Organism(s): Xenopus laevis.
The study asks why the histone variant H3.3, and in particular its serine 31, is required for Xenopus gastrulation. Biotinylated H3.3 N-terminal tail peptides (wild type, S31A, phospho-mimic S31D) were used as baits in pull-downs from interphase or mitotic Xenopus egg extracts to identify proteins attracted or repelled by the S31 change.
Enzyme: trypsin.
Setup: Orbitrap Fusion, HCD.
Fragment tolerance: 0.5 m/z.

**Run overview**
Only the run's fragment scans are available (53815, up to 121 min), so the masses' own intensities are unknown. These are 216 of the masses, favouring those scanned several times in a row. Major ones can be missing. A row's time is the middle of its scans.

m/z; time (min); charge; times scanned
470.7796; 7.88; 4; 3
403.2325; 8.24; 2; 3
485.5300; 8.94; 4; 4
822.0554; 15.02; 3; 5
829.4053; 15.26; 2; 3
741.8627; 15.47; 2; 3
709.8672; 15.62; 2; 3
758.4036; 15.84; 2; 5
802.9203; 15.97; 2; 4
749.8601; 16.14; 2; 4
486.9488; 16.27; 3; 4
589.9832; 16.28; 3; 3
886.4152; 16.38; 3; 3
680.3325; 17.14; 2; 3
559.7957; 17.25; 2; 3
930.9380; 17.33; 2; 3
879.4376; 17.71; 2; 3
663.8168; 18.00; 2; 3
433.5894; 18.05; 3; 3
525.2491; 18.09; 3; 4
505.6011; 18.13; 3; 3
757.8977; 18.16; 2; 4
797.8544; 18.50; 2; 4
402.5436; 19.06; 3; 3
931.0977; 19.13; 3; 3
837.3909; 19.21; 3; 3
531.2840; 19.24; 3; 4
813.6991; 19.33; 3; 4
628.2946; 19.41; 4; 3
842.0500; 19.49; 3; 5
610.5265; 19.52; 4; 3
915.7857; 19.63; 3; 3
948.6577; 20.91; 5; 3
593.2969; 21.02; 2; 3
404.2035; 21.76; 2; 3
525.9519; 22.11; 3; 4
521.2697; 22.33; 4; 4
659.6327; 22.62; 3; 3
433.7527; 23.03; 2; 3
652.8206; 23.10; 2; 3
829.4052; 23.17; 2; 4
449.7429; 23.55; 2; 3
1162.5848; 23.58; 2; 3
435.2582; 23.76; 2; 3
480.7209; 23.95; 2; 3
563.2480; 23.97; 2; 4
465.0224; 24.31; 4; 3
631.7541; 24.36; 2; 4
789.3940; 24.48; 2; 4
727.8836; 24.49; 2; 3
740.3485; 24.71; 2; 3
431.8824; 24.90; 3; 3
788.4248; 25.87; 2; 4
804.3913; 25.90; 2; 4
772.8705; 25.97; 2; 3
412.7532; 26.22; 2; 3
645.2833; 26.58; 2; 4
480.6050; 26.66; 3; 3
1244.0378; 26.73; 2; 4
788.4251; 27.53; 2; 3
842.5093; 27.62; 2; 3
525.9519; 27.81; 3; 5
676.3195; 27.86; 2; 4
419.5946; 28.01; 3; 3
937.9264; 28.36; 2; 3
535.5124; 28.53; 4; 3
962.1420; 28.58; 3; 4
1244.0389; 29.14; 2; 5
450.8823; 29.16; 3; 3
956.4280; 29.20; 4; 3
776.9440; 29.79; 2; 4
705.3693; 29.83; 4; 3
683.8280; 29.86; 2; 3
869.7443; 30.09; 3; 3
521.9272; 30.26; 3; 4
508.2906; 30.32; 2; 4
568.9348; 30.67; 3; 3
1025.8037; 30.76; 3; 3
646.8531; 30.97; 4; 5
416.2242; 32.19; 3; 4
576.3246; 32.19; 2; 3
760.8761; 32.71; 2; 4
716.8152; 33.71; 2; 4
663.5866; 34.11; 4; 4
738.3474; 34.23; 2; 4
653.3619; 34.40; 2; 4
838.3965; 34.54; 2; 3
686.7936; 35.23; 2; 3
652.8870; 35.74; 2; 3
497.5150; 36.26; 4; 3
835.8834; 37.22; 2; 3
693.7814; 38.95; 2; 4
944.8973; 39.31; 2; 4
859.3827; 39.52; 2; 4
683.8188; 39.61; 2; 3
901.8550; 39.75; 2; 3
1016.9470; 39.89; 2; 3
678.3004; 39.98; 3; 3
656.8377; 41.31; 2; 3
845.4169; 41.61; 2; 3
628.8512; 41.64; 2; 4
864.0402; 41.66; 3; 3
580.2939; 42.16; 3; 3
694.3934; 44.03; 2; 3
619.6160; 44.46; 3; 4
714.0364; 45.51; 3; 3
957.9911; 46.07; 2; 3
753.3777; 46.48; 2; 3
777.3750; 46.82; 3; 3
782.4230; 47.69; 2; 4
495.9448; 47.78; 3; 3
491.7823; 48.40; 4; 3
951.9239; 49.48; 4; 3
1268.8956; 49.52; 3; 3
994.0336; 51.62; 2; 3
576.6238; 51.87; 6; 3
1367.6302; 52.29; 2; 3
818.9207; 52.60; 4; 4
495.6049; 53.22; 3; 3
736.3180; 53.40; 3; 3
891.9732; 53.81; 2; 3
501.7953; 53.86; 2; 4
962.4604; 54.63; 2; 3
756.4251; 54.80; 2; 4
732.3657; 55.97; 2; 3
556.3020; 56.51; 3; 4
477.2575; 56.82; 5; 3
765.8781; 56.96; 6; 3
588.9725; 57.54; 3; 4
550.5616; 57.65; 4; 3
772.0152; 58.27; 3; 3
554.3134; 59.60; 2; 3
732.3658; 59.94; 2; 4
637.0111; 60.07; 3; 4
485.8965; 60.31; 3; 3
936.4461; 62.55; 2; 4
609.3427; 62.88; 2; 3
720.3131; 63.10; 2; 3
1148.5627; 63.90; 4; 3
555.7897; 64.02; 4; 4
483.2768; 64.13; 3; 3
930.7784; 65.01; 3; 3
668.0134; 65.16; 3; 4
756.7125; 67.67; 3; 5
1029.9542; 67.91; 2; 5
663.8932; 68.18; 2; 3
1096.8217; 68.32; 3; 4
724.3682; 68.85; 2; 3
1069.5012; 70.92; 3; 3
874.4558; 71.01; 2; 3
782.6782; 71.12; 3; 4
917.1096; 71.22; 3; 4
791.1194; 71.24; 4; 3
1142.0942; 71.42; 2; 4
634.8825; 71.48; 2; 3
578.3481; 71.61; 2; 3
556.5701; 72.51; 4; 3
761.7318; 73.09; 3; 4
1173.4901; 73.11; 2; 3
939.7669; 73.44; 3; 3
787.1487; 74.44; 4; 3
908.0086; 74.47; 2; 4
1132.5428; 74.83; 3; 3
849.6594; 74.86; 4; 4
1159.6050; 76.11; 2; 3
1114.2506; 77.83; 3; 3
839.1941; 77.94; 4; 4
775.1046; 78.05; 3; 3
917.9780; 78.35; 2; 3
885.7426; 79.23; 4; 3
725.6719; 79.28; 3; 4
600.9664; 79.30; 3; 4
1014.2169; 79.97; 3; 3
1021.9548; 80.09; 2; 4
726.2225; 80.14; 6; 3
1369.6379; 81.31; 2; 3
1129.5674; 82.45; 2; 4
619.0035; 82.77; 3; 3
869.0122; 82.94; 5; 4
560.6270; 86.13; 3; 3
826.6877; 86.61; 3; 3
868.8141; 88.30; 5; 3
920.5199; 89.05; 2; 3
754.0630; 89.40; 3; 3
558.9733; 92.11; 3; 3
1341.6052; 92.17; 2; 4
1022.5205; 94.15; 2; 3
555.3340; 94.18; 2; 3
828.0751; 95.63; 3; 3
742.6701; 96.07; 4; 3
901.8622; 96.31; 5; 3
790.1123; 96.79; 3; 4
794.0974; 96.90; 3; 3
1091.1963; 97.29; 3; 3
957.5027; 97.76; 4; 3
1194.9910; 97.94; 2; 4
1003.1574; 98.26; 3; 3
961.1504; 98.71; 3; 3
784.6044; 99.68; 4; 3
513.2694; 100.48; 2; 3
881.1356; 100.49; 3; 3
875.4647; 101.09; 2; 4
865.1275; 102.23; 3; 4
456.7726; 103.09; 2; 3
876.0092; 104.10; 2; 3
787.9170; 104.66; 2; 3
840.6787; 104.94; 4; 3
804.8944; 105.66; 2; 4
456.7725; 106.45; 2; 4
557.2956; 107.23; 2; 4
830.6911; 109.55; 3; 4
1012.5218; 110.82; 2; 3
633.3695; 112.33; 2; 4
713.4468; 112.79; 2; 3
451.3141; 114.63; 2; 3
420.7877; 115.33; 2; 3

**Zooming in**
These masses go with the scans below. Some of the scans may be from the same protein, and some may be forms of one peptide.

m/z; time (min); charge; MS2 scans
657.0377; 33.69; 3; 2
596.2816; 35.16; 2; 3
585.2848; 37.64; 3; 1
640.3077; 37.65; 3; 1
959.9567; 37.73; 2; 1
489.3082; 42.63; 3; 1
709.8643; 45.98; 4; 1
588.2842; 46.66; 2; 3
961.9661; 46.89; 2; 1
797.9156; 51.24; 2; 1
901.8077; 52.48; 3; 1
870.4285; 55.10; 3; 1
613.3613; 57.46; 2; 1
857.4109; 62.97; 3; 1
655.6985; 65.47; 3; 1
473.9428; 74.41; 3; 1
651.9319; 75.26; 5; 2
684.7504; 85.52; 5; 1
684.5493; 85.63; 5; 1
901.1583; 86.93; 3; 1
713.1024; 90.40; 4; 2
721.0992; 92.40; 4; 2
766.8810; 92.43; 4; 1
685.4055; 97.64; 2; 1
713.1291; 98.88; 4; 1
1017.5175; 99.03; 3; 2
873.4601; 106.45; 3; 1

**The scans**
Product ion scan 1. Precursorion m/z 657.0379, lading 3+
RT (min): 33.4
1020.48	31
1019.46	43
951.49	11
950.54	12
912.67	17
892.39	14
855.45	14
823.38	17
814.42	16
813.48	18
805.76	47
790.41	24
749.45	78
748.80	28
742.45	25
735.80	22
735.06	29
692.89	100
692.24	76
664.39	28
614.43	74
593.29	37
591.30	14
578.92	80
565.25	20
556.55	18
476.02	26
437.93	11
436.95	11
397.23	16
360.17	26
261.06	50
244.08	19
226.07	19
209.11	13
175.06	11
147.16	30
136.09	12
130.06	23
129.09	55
Peak annotations: none made
Rank 1: no reliable match

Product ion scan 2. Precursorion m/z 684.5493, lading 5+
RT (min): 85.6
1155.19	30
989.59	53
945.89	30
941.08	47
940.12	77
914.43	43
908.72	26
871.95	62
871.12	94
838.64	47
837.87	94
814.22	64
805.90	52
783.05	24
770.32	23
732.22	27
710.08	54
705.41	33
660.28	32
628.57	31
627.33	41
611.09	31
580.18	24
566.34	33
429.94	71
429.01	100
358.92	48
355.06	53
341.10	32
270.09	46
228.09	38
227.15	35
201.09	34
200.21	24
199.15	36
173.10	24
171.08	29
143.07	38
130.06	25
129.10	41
Peak annotations: y14^2+ (805.90); y16^2+ +HM (940.12); y16^3+ (627.33); y17^2+ +V (989.59); y17^3+ (660.28); y19^3+ +CI (732.22); y20^2+ +D (1155.19); y21^3+ +M (814.22); y22^3+ +A (837.87); b2 +GL (171.08); b3 +V (270.09); b9 (908.72); a2 (143.07); y10^2+ or b6-NH3 (566.34); y23^3+ or y15^2+ (871.12)
Rank 1: GLVQANPEVAMDCIVHMTQHITSAQRAQLTR, probability 90%

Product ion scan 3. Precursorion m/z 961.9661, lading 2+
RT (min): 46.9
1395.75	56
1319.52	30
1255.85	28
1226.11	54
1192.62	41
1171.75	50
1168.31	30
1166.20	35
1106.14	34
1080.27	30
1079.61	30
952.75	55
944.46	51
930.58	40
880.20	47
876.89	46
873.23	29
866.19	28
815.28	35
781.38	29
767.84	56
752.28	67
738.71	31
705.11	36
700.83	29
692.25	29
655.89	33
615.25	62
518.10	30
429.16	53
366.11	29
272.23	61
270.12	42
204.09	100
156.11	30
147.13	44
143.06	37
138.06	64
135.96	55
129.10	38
Peak annotations: y1 +H (156.11); y2 +N (270.12); y7 (752.28); b3 +WLE (429.16); b5 +AD (615.25); y1-H2O (138.06); a2 (272.23); parent-H2O^2+ (952.75)
Rank 1: WLEADLDEAKPANTVNH, probability 90%

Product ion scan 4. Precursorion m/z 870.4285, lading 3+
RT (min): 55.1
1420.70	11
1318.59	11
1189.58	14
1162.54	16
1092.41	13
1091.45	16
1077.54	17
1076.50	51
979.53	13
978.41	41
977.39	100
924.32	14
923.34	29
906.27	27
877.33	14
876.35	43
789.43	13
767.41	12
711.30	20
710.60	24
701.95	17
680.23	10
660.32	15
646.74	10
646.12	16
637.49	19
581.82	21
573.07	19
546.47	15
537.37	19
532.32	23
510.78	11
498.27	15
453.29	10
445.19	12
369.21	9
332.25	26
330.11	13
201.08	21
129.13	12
Peak annotations: y3 +GQK (332.25); y4 +L (445.19); y5 +S (532.32); y6 +Q (660.32); y7 +E (789.43); y8 +S (876.35); y9 +T (977.39); y10 +V (1076.50); y11 +L (1189.58); y12 +E (1318.59); b6 (680.23); b8 +DQ (923.34); b9^2+ +P (510.78); b10 +A (1091.45); b10^2+ (546.47); b11 +A (1162.54); b11^2+ (581.82); b12^2+ +E (646.12); b13 +E (1420.70); b13^2+ (710.60); b14^2+ +L (767.41); b8-NH3 (906.27); b12-H2O^2+ (637.49); b13-H2O^2+ (701.95); y1-H2O or y2-H2O^2+ (129.13); y8 M+1 (877.33); b8 M+1 (924.32); y9 M+1 (978.41); b10 M+1 (1092.41)
Rank 1: QVDLHSDQPAAEELVTSEQSLGQK, probability 99%

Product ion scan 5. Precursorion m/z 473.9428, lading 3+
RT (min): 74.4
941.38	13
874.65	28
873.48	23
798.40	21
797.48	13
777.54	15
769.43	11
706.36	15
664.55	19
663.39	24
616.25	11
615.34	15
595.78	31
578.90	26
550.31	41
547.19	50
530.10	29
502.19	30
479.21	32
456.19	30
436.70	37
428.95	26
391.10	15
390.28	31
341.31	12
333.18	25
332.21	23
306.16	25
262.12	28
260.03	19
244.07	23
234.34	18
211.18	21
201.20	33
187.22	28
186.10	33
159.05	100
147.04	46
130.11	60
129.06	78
Peak annotations: y1 +K (147.04); y3 +GK (332.21); y4 +F (479.21); y5 +A (550.31); y6 +I (663.39); y8 +PL (873.48); b5 (547.19); b9 (941.38); y1-H2O (129.06); a2 (306.16); Imm-W (159.05)
Rank 1: WFGGVPLIAFGKK, probability 90%

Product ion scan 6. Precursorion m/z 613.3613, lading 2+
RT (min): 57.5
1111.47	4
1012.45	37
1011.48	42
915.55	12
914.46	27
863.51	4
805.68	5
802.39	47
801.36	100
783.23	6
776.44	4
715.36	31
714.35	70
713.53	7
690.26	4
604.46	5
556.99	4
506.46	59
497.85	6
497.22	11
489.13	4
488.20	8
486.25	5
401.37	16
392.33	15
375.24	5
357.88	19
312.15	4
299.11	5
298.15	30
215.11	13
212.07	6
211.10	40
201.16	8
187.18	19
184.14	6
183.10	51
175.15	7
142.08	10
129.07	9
Peak annotations: y1 +R (175.15); y3 +IS (375.24); y4 +I (488.20); y6 +PE (714.35); y6^2+ (357.88); y7 +S (801.36); y7^2+ (401.37); y8 +L (914.46); y9 +P (1011.48); y9^2+ (506.46); y10^2+ +T (556.99); b2 +LT (215.11); b3 +P (312.15); y7-H2O (783.23); y7-H2O^2+ (392.33); y9-H2O^2+ (497.22); a2 (187.18); parent-H2O^2+ (604.46); y6 M+1 (715.36); y7 M+1 (802.39); y8 M+1 (915.55)
Rank 1: LTPLSPEIISR, probability 99%

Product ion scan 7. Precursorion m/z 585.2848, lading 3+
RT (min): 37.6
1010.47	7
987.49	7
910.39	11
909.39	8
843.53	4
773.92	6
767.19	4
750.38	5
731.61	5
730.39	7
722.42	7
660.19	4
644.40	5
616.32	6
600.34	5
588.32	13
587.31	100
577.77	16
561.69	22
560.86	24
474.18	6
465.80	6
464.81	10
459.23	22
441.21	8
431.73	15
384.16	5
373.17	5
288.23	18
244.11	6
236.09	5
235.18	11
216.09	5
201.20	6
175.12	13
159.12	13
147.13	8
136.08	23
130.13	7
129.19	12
Peak annotations: none made
Rank 1: not identified

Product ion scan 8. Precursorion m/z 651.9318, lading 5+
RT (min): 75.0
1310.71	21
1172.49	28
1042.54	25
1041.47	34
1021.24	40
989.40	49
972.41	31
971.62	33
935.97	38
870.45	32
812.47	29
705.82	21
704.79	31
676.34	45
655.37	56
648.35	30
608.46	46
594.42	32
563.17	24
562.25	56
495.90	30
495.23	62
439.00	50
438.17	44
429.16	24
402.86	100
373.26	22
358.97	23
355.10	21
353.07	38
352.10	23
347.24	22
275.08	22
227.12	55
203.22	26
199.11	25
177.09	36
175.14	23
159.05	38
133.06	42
Peak annotations: y1 +R (175.14); y5 (562.25); y7 +HI (812.47); y9 +TQ (1041.47); y10 +M (1172.49); y11^2+ +H (655.37); y12^2+ +V (704.79); y15^2+ +DCI (870.45); y16^2+ +M (935.97); y17^2+ +A (971.62); y18^2+ +V (1021.24); b6 (676.34); b7^2+ +Q (402.86); b8^2+ +A (438.17); b9 +N (989.40); b9^2+ (495.23); b11^2+ +PE (608.46); b8-H2O^2+ (429.16); y5 M+1 (563.17)
Rank 1: HIRGLVQANPEVAMDCIVHMTQHITSAQR, probability 99%

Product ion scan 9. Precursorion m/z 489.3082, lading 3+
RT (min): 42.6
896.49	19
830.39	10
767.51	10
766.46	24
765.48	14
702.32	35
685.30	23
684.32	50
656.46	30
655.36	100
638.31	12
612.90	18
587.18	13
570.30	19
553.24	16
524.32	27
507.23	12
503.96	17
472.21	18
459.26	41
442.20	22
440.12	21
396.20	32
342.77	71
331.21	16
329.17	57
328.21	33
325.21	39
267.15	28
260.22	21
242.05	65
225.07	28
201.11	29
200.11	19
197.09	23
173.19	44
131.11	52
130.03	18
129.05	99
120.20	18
Peak annotations: y2 +KL (260.22); y3 +A (331.21); y4 +K (459.26); y6 +PV (655.36); y6^2+ (328.21); y8 +LQ (896.49); y11^2+ +SLQ (612.90); b2 +LQ (242.05); b3 +S (329.17); b4 +L (442.20); b5 +Q (570.30); y7-NH3 (766.46); b2-NH3 (225.07); b5-NH3 (553.24); y6 M+1 (656.46); y7-NH3 M+1 (767.51)
Rank 1: LQSLQLQPVKAKL, probability 99%

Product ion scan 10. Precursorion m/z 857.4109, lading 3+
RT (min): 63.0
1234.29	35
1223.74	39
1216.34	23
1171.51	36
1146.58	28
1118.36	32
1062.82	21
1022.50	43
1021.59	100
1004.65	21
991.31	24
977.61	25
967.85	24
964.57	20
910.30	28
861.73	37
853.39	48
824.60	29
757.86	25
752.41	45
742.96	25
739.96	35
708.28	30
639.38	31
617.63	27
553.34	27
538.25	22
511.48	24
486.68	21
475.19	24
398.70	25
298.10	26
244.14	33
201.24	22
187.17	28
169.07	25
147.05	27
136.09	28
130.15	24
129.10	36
Peak annotations: y4 (538.25); y5 +T (639.38); y6 +L (752.41); y7 +T (853.39); y9 +PA (1021.59); y9^2+ (511.48); y11 +SD (1223.74); b2 +EG (187.17); b8 (977.61); b9^2+ +Q (553.34); b10 +E (1234.29); b16^2+ (910.30); y9-NH3 (1004.65); b2-H2O (169.07); Imm-Y (136.09); y9 M+1 (1022.50)
Rank 1: EGFTNHQYQELSDPATLTYVTR, probability 90%

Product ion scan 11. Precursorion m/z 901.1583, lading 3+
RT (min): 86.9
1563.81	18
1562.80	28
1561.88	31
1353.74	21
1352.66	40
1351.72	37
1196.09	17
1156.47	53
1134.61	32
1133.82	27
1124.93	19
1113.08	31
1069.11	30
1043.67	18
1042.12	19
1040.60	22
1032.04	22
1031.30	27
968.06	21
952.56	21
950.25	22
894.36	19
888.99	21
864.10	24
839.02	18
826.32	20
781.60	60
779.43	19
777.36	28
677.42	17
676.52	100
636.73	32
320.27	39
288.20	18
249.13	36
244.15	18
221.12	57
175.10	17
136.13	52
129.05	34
Peak annotations: y1 +R (175.10); y2 +I (288.20); y7 (826.32); y12 (1351.72); y12^2+ (676.52); y14 +PI (1561.88); y14^2+ (781.60); y16^2+ +LL (894.36); y19^2+ +GTD (1031.30); y20^2+ +Y (1113.08); y21^2+ +S (1156.47); b2 +TF (249.13); b3 +A (320.27); a2 (221.12); Imm-Y (136.13); y14 M+1 (1562.80)
Rank 1: TFAASYGTDLLPIPGQKDIQPSLIR, probability 90%

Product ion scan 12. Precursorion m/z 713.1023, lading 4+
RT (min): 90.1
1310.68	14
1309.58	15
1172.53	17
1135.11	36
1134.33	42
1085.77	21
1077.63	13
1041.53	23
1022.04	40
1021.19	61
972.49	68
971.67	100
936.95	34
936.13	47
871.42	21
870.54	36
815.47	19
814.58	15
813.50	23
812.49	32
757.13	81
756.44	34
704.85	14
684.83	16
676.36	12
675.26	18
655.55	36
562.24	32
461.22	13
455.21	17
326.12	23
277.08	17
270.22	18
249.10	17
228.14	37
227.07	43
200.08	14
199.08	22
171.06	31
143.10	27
Compared with scan 8, this peptide measures about 406.24 Da lighter. The peaks in common include that scan's y7, y9, y10, y12^2+, y15^2+, y16^2+, y17^2+ and y18^2+. Moved by the same mass: that scan's b6 to 270.22 (b3 here).
Peak annotations: y4 (461.22); y5 +T (562.24); y6 +I (675.26); y7 +H (812.49); y9 +TQ (1041.53); y10 +M (1172.53); y11 +H (1309.58); y12^2+ +V (704.85); y15^2+ +DCI (870.54); y16^2+ +M (936.13); y17^2+ +A (971.67); y18^2+ +V (1021.19); y19^2+ +E (1085.77); y20^2+ +P (1134.33); y20^3+ (756.44); b2 +GL (171.06); b3 +V (270.22); a2 (143.10); y11 M+1 (1310.68)
Rank 1: GLVQANPEVAMDCIVHMTQHITSAQR, probability 99%

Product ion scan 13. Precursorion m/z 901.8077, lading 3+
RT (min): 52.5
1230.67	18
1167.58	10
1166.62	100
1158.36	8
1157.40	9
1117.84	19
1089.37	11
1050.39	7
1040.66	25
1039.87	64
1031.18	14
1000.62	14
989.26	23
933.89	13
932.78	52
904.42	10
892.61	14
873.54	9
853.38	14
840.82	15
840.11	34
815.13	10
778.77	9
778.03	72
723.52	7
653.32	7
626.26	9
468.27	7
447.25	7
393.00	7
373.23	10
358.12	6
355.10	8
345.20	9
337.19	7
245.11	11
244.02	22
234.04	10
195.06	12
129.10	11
Peak annotations: y2 +SK (234.04); y4 +NV (447.25); y15^2+ (840.11); y16^2+ +Q (904.42); y17^2+ +G (932.78); y18^2+ +L (989.26); y19^2+ +T (1039.87); y20^2+ +V (1089.37); y21^2+ +G (1117.84); y22^2+ +P (1166.62); y22^3+ (778.03); y23^2+ +E (1230.67); b2 +AG (129.10); b3 +D (244.02); b4 +E (373.23); b7 +PGV (626.26); y22-H2O^2+ (1157.40); b4-H2O (355.10); a4 (345.20); b25^3+ or y24-H2O^3+ (853.38)
Rank 1: AGDEPGVTLGQPHLSRQDLATLNVSK, probability 90%

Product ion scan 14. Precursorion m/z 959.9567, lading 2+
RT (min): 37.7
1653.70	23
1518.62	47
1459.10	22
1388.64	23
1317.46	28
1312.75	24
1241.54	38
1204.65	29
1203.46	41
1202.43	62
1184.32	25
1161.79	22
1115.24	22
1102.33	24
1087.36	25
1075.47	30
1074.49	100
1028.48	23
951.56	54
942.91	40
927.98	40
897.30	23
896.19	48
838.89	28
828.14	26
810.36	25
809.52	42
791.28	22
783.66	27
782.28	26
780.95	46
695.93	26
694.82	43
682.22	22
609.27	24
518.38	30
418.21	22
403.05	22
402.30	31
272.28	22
Peak annotations: y6 (809.52); y8 +HQ (1074.49); y9 +Q (1202.43); y11 +SV (1388.64); y11^2+ (694.82); b11 (1241.54); y2-NH3 (272.28); y6-H2O (791.28); y3 or b4 (402.30); y6 M+1 (810.36); y8 M+1 (1075.47); y9 M+1 (1203.46)
Rank 1: LSNSESVQHQMEFLNR, probability 90%

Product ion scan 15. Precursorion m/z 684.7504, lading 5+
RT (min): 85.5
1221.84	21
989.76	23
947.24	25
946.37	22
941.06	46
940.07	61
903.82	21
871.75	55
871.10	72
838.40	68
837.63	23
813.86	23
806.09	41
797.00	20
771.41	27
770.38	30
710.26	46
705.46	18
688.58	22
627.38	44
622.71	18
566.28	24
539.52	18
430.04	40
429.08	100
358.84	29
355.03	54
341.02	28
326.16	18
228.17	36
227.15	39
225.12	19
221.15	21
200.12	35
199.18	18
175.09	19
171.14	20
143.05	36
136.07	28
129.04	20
Peak annotations: y1 +R (175.09); y11^2+ (622.71); y14^2+ +TQH (806.09); y15^2+ +M (871.75); y16^2+ +H (940.07); y16^3+ (627.38); y17^2+ +V (989.76); y23^3+ (871.10); b2 +GL (171.14); a2 (143.05); b6-NH3 or y10^2+ (566.28); y25^3+ or b18-H2O^2+ (946.37)
Rank 1: GLVQANPEVAMDCIVHMTQHITSAQRAQLTR isolated at M+1, probability 90%

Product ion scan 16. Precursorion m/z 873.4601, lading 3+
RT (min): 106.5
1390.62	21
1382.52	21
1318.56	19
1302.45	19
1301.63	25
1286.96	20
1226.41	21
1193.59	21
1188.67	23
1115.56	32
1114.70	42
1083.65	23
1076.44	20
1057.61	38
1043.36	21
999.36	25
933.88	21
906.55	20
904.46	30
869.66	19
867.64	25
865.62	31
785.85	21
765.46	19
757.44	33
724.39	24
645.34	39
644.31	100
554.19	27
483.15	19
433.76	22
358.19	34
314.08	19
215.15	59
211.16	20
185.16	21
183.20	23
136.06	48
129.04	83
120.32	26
Peak annotations: y6 (644.31); y7 +I (757.44); y8 +F (904.46); y10 +PI (1114.70); y20^2+ (1188.67); b3 +EIA (314.08); b8 (1057.61); b10 +FN (1318.56); y1-H2O (129.04); b10-NH3 (1301.63); a2 (215.15); parent-H2O^3+ (867.64); Imm-F (120.32); Imm-Y (136.06); y6 M+1 (645.34); y10 M+1 (1115.56); b10-NH3 M+1 (1302.45)
Rank 1: EIAYYNRFFNVSPIFIPALDTK, probability 90%

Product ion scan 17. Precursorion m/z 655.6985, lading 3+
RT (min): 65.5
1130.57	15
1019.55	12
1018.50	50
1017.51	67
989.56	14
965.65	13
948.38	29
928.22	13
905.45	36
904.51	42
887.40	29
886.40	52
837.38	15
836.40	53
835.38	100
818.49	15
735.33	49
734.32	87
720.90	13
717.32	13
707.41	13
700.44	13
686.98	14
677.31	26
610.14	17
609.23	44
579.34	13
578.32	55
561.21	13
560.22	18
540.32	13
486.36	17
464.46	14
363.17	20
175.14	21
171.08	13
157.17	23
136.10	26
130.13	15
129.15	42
Peak annotations: y1 +R (175.14); y3 +TS (363.17); y5 +NT (578.32); y6 +V (677.31); y7 +G (734.32); y8 +T (835.38); y9 +I (948.38); b5 (609.23); b8 +PPT (904.51); b9 +L (1017.51); b10 +I (1130.57); y5-H2O (560.22); y7-NH3 (717.32); b8-H2O (886.40); Imm-Y (136.10); y5 M+1 (579.34); b5 M+1 (610.14); y7 M+1 (735.33); y8 M+1 (836.40); b9 M+1 (1018.50)
Rank 1: KGLFYPPTLITGVNTTSR, probability 99%

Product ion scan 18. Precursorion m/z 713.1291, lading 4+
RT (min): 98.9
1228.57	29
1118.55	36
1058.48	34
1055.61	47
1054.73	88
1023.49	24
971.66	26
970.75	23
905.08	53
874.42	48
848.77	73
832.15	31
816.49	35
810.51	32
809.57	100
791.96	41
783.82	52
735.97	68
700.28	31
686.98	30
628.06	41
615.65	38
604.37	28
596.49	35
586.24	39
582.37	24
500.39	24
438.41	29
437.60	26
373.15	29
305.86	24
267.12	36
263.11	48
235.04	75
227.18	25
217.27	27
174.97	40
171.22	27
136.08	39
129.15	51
Peak annotations: y1 +R (174.97); y4 +HGM (500.39); y5 +Q (628.06); y8 +SQQ (971.66); y10 +KE (1228.57); y13^2+ +QII (791.96); y14^2+ +L (848.77); y15^2+ +I (905.08); y18^2+ +GLE (1054.73); b11-H2O (1023.49); y2 or y5-H2O^2+ (305.86)
Rank 1: QGALGDSLGLEILQIIKESQQQHGMR, probability 90%

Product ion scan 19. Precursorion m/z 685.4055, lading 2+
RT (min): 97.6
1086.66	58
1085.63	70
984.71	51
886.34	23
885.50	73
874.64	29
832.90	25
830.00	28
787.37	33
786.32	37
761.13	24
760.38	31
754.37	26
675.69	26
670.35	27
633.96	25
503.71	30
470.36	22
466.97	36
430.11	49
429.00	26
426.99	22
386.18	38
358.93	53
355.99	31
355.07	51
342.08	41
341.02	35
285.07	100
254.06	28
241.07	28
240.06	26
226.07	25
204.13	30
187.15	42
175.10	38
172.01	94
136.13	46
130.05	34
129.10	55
Peak annotations: y2 +GK (204.13); y7 (786.32); y8 +V (885.50); y9 +V (984.71); y10 +T (1085.63); b2 +NG (172.01); b3 +L (285.07); b4 +T (386.18); y1-H2O (129.10); y6-NH3 (670.35); y8 M+1 (886.34); y10 M+1 (1086.66)
Rank 1: NGLTVVVQELLGK, probability 99%

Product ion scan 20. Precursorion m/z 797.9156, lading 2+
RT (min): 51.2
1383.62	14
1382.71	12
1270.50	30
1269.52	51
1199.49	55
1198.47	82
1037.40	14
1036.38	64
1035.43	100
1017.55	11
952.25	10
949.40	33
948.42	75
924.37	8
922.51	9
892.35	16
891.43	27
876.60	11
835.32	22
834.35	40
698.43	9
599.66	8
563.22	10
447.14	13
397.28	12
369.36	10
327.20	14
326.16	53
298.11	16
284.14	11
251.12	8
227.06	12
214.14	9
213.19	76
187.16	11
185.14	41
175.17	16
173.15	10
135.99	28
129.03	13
Peak annotations: y1 +R (175.17); y5 (563.22); y8 +PSS (834.35); y9 +G (891.43); y10 +G (948.42); y11 +S (1035.43); y12 +Y (1198.47); y12^2+ (599.66); y13 +A (1269.52); y14 +L (1382.71); b2 +VL (213.19); b3 +L (326.16); b4 +A (397.28); a2 (185.14); a3 (298.11); Imm-Y (135.99); y8 M+1 (835.32); y9 M+1 (892.35); y10 M+1 (949.40); y11 M+1 (1036.38); y12 M+1 (1199.49); y13 M+1 (1270.50)
Rank 1: VLLAYSGGPSSSAMVR, probability 99%

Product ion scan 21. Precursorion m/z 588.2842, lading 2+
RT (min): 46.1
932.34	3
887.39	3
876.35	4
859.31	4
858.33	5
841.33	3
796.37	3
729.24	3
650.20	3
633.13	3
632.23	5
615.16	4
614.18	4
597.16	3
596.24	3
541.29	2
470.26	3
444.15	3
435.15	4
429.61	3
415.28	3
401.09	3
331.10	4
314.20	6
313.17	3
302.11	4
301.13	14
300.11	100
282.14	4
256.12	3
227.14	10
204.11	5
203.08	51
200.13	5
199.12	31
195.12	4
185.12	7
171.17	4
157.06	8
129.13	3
Peak annotations: y2 +PS (203.08); y3 +P (300.11); y4 +T (401.09); b2 +LL (227.14); b3 +S (314.20); b4 +T (415.28); b8 (876.35); y2-H2O (185.12); y3-H2O (282.14); y9-NH3 (932.34); b8-H2O (858.33); a2 (199.12)
Rank 1: LLSTMDNTPPS, probability 99%

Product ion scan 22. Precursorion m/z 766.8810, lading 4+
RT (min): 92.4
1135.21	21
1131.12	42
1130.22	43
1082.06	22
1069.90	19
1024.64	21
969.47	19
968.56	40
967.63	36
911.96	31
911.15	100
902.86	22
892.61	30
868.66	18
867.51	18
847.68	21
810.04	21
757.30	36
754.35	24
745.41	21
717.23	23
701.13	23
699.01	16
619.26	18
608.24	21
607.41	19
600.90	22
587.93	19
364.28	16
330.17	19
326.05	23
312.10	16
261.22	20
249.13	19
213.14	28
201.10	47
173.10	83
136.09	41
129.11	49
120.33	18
Peak annotations: y12^2+ (701.13); y14^2+ +FA (810.04); y15^2+ +D (867.51); y16^2+ +S (911.15); y17^2+ +I (967.63); y20^2+ +PDI (1130.22); b2 +TV (201.10); b3 +Y (364.28); b16^2+ (868.66); y1-H2O (129.11); a2 (173.10); Imm-F (120.33); Imm-Y (136.09)
Rank 1: TVYLSELPDIISDFAADHNSTEEELKK, probability 90%

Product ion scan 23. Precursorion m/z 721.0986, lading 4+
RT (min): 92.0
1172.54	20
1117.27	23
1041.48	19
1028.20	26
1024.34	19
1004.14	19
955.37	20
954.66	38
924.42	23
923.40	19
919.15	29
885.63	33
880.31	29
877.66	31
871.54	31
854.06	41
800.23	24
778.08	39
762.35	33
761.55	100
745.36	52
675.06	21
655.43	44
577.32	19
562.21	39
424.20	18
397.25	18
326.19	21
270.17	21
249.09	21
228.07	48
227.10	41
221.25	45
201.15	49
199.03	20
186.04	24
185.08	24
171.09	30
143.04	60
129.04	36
Peak annotations: y5 (562.21); y9 (1041.48); y10 +M (1172.54); y11^2+ +H (655.43); y13^2+ +IV (761.55); y23^3+ (871.54); b2 +GL (171.09); b3 +V (270.17); y8-NH3 (923.40); y18-H2O^2+ (1028.20); b15-H2O^2+ (778.08); a2 (143.04)
Rank 1: GLVQANPEVAMDC[Dioxidation]IVHMTQHITSAQR, probability 25% / GLVQANPEVAM[Dioxidation]DCIVHMTQHITSAQR, probability 10%

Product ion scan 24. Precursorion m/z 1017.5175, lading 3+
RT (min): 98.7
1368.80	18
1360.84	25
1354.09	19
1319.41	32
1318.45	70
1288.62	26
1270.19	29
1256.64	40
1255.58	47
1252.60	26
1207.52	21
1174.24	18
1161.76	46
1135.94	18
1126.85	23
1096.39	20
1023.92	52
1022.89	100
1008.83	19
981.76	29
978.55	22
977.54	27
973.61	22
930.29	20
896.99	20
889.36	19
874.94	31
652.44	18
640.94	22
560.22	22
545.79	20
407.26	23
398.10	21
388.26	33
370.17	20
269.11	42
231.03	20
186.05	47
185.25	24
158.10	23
Peak annotations: y3 +FIK (407.26); y11 (1255.58); y12 +L (1368.80); y17^2+ (930.29); y19^2+ +PS (1022.89); y20^2+ +F (1096.39); y21^2+ +M (1161.76); y24^2+ +PSE (1318.45); b2 +NA (186.05); b4-H2O (398.10); b17-H2O^2+ (889.36); a2 (158.10); b3-H2O or y4^2+ (269.11); y11 M+1 (1256.64)
Rank 1: NATEPSEMFPSLPGSHLPLNNPALEFIK, probability 90%

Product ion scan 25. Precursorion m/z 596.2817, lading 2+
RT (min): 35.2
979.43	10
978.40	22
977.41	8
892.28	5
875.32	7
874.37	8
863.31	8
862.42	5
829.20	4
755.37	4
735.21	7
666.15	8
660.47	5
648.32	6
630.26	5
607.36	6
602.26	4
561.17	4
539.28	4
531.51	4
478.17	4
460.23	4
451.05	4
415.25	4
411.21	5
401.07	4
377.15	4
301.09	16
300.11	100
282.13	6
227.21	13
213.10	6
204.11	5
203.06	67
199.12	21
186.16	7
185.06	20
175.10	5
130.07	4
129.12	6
Relative to scan 21, the neutral mass is about 15.99 Da heavier. Recurring here: that scan's b2, b4, y2, y3 and y4. Shifted by that mass: scan 21's b8 to 892.28.
Peak annotations: y2 +PS (203.06); y3 +P (300.11); y4 +T (401.07); y6 +DN (630.26); b2 +LL (227.21); b4 +ST (415.25); b8 (892.28); y2-H2O (185.06); y3-H2O (282.13); b8-H2O (874.37); a2 (199.12)
Rank 1: LLSTM[Oxidation]DNTPPS, probability 99%

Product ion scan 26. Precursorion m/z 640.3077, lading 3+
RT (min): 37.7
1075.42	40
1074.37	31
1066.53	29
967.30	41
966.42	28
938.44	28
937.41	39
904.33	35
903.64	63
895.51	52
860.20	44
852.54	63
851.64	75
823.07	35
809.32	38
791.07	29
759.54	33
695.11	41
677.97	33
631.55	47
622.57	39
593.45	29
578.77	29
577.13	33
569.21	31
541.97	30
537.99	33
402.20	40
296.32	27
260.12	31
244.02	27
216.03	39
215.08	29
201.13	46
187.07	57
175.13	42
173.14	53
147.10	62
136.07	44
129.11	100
Same neutral mass as scan 14, in a different charge state and at about the same time. The peaks in common include scan 14's y6, y8 and y11^2+.
Peak annotations: y1 +R (175.13); y6 (809.32); y7 +Q (937.41); y8 +H (1074.37); y8^2+ (537.99); y11^2+ +SVQ (695.11); y14^2+ +NSE (860.20); y15^2+ +S (903.64); b2 +LS (201.13); y9-NH3^2+ (593.45); a2 (173.14); y3 or b4 (402.20); y12^2+ or b13^2+ (759.54); y7 M+1 (938.44)
Rank 1: LSNSESVQHQMEFLNR, probability 99%

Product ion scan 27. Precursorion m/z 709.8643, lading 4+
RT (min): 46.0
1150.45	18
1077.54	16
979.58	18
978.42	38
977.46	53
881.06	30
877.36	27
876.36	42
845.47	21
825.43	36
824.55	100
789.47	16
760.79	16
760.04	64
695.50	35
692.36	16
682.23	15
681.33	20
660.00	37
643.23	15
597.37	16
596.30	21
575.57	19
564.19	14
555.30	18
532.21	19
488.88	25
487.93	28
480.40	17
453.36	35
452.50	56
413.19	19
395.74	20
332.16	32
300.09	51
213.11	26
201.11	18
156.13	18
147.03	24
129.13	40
Relative to scan 4, the neutral mass is about 227.16 Da heavier. The peaks in common include scan 4's y3, y5, y7, y8 and y9. Shifted by that mass, divided by the ion's charge: that scan's b8 to 1150.45 (b10 here), b11^2+ to 695.50 (b13^2+ here), b13^2+ to 824.55 (b15^2+ here), b14^2+ to 881.06 (b16^2+ here).
Peak annotations: y1 +K (147.03); y3 +GQ (332.16); y5 +SL (532.21); y7 +EQ (789.47); y8 +S (876.36); y9 +T (977.46); y20^2+ (1077.54); b10 (1150.45); b13^2+ +PAA (695.50); b15^2+ +EE (824.55); b16^2+ +L (881.06); y6-NH3 (643.23); b12^2+ or y12^2+ (660.00); y14^2+ or b14^2+ (760.04); y8 M+1 (877.36); y9 M+1 (978.42)
Rank 1: VKQVDLHSDQPAAEELVTSEQSLGQK, probability 99%

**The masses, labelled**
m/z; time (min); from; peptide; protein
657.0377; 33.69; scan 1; unlabelled; -
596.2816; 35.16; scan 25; LLSTM[Oxidation]DNTPPS; acetyl-CoA carboxylase (A0A1L8HZX3)
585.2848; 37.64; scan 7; unlabelled; -
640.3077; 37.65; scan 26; LSNSESVQHQMEFLNR; tsc1.S
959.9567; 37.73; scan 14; LSNSESVQHQMEFLNR; tsc1.S
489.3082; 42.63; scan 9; LQSLQLQPVKAKL; Sterol carrier protein 2-like (A0A8J1KJD2)
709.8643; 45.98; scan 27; VKQVDLHSDQPAAEELVTSEQSLGQK; mcm4-b (or a close relative)
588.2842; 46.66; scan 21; LLSTMDNTPPS; acetyl-CoA carboxylase (A0A1L8HZX3)
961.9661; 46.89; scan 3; WLEADLDEAKPANTVNH; NADH dehydrogenase [ubiquinone] 1 alpha subcomplex subunit 9, mitochondrial (Q7ZXA7)
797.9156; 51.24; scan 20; VLLAYSGGPSSSAMVR; ctu2-a (or a close relative)
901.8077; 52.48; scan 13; AGDEPGVTLGQPHLSRQDLATLNVSK; eif2s3.S
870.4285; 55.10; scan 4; QVDLHSDQPAAEELVTSEQSLGQK; mcm4-b (or a close relative)
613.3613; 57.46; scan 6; LTPLSPEIISR; a variant or close relative of eif2s3.S
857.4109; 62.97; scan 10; EGFTNHQYQELSDPATLTYVTR; pole.L
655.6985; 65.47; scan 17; KGLFYPPTLITGVNTTSR; LOC414586 protein (Q6NTJ6)
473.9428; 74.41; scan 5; WFGGVPLIAFGKK; NADH dehydrogenase [ubiquinone] 1 alpha subcomplex subunit 9, mitochondrial (Q7ZXA7)
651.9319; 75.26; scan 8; HIRGLVQANPEVAMDCIVHMTQHITSAQR; acetyl-CoA carboxylase (A0A1L8HZX3)
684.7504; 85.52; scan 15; GLVQANPEVAMDCIVHMTQHITSAQRAQLTR isolated at M+1; acetyl-CoA carboxylase (A0A1L8HZX3)
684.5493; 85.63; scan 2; GLVQANPEVAMDCIVHMTQHITSAQRAQLTR; acetyl-CoA carboxylase (A0A1L8HZX3)
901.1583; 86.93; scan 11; TFAASYGTDLLPIPGQKDIQPSLIR; LOC414586 protein (Q6NTJ6)
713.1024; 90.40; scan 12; GLVQANPEVAMDCIVHMTQHITSAQR; acetyl-CoA carboxylase (A0A1L8HZX3)
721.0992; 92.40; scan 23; GLVQANPEVAMDC[Dioxidation]IVHMTQHITSAQR (only a guess); acetyl-CoA carboxylase (A0A1L8HZX3), if the peptide is right
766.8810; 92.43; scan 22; TVYLSELPDIISDFAADHNSTEEELKK; tsc1.S
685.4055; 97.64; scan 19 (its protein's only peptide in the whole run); NGLTVVVQELLGK; Serine/threonine-protein phosphatase 6 regulatory ankyrin repeat subunit A (A0A974HDP5) (rests on one peptide)
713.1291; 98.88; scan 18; QGALGDSLGLEILQIIKESQQQHGMR; a variant or close relative of srp68.S
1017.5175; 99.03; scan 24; NATEPSEMFPSLPGSHLPLNNPALEFIK; pole.L
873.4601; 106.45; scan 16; EIAYYNRFFNVSPIFIPALDTK; ctu2-a

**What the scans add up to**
- Scans 2, 8, 12, 15, 21 and 25: 4 peptides of acetyl-CoA carboxylase (LOC108715603, A0A1L8HZX3). These scans cover residues 2382-2426 of its 2426 residues. Scan 23 may belong here too.
- Scans 3 and 5: 2 peptides of NADH dehydrogenase [ubiquinone] 1 alpha subcomplex subunit 9, mitochondrial (MGC64316, Q7ZXA7). These scans cover residues 225-237 and 364-380 of its 380 residues.
- Scans 4 and 27: 2 peptides of DNA replication licensing factor mcm4-B (mcm4-b, P30664). These scans cover residues 124-149 of its 863 residues. Each could also come from a close relative.
- Scans 6 and 13: 2 peptides of protein-synthesizing GTPase (eif2s3.S, Q7ZY57) or of its close relatives.
- Scans 10 and 24: 2 peptides of DNA polymerase epsilon catalytic subunit (pole.L, A0A1L8HZP3). These scans cover residues 901-922 and 2078-2105 of its 2285 residues.
- Scans 11 and 17: 2 peptides of LOC414586 protein (LOC414586, Q6NTJ6). These scans cover residues 385-402 and 513-537 of its 830 residues.
- Scans 14, 22 and 26: 2 peptides of Hamartin isoform X1 (tsc1.S, A0A8J0TG50). These scans cover residues 432-458 and 814-829 of its 1111 residues.
- Scans 16 and 20: 2 peptides of Cytoplasmic tRNA 2-thiolation protein 2-A (ctu2-a, Q08B12). These scans cover residues 72-87 and 313-334 of its 512 residues. 1 of the peptides could also come from a close relative.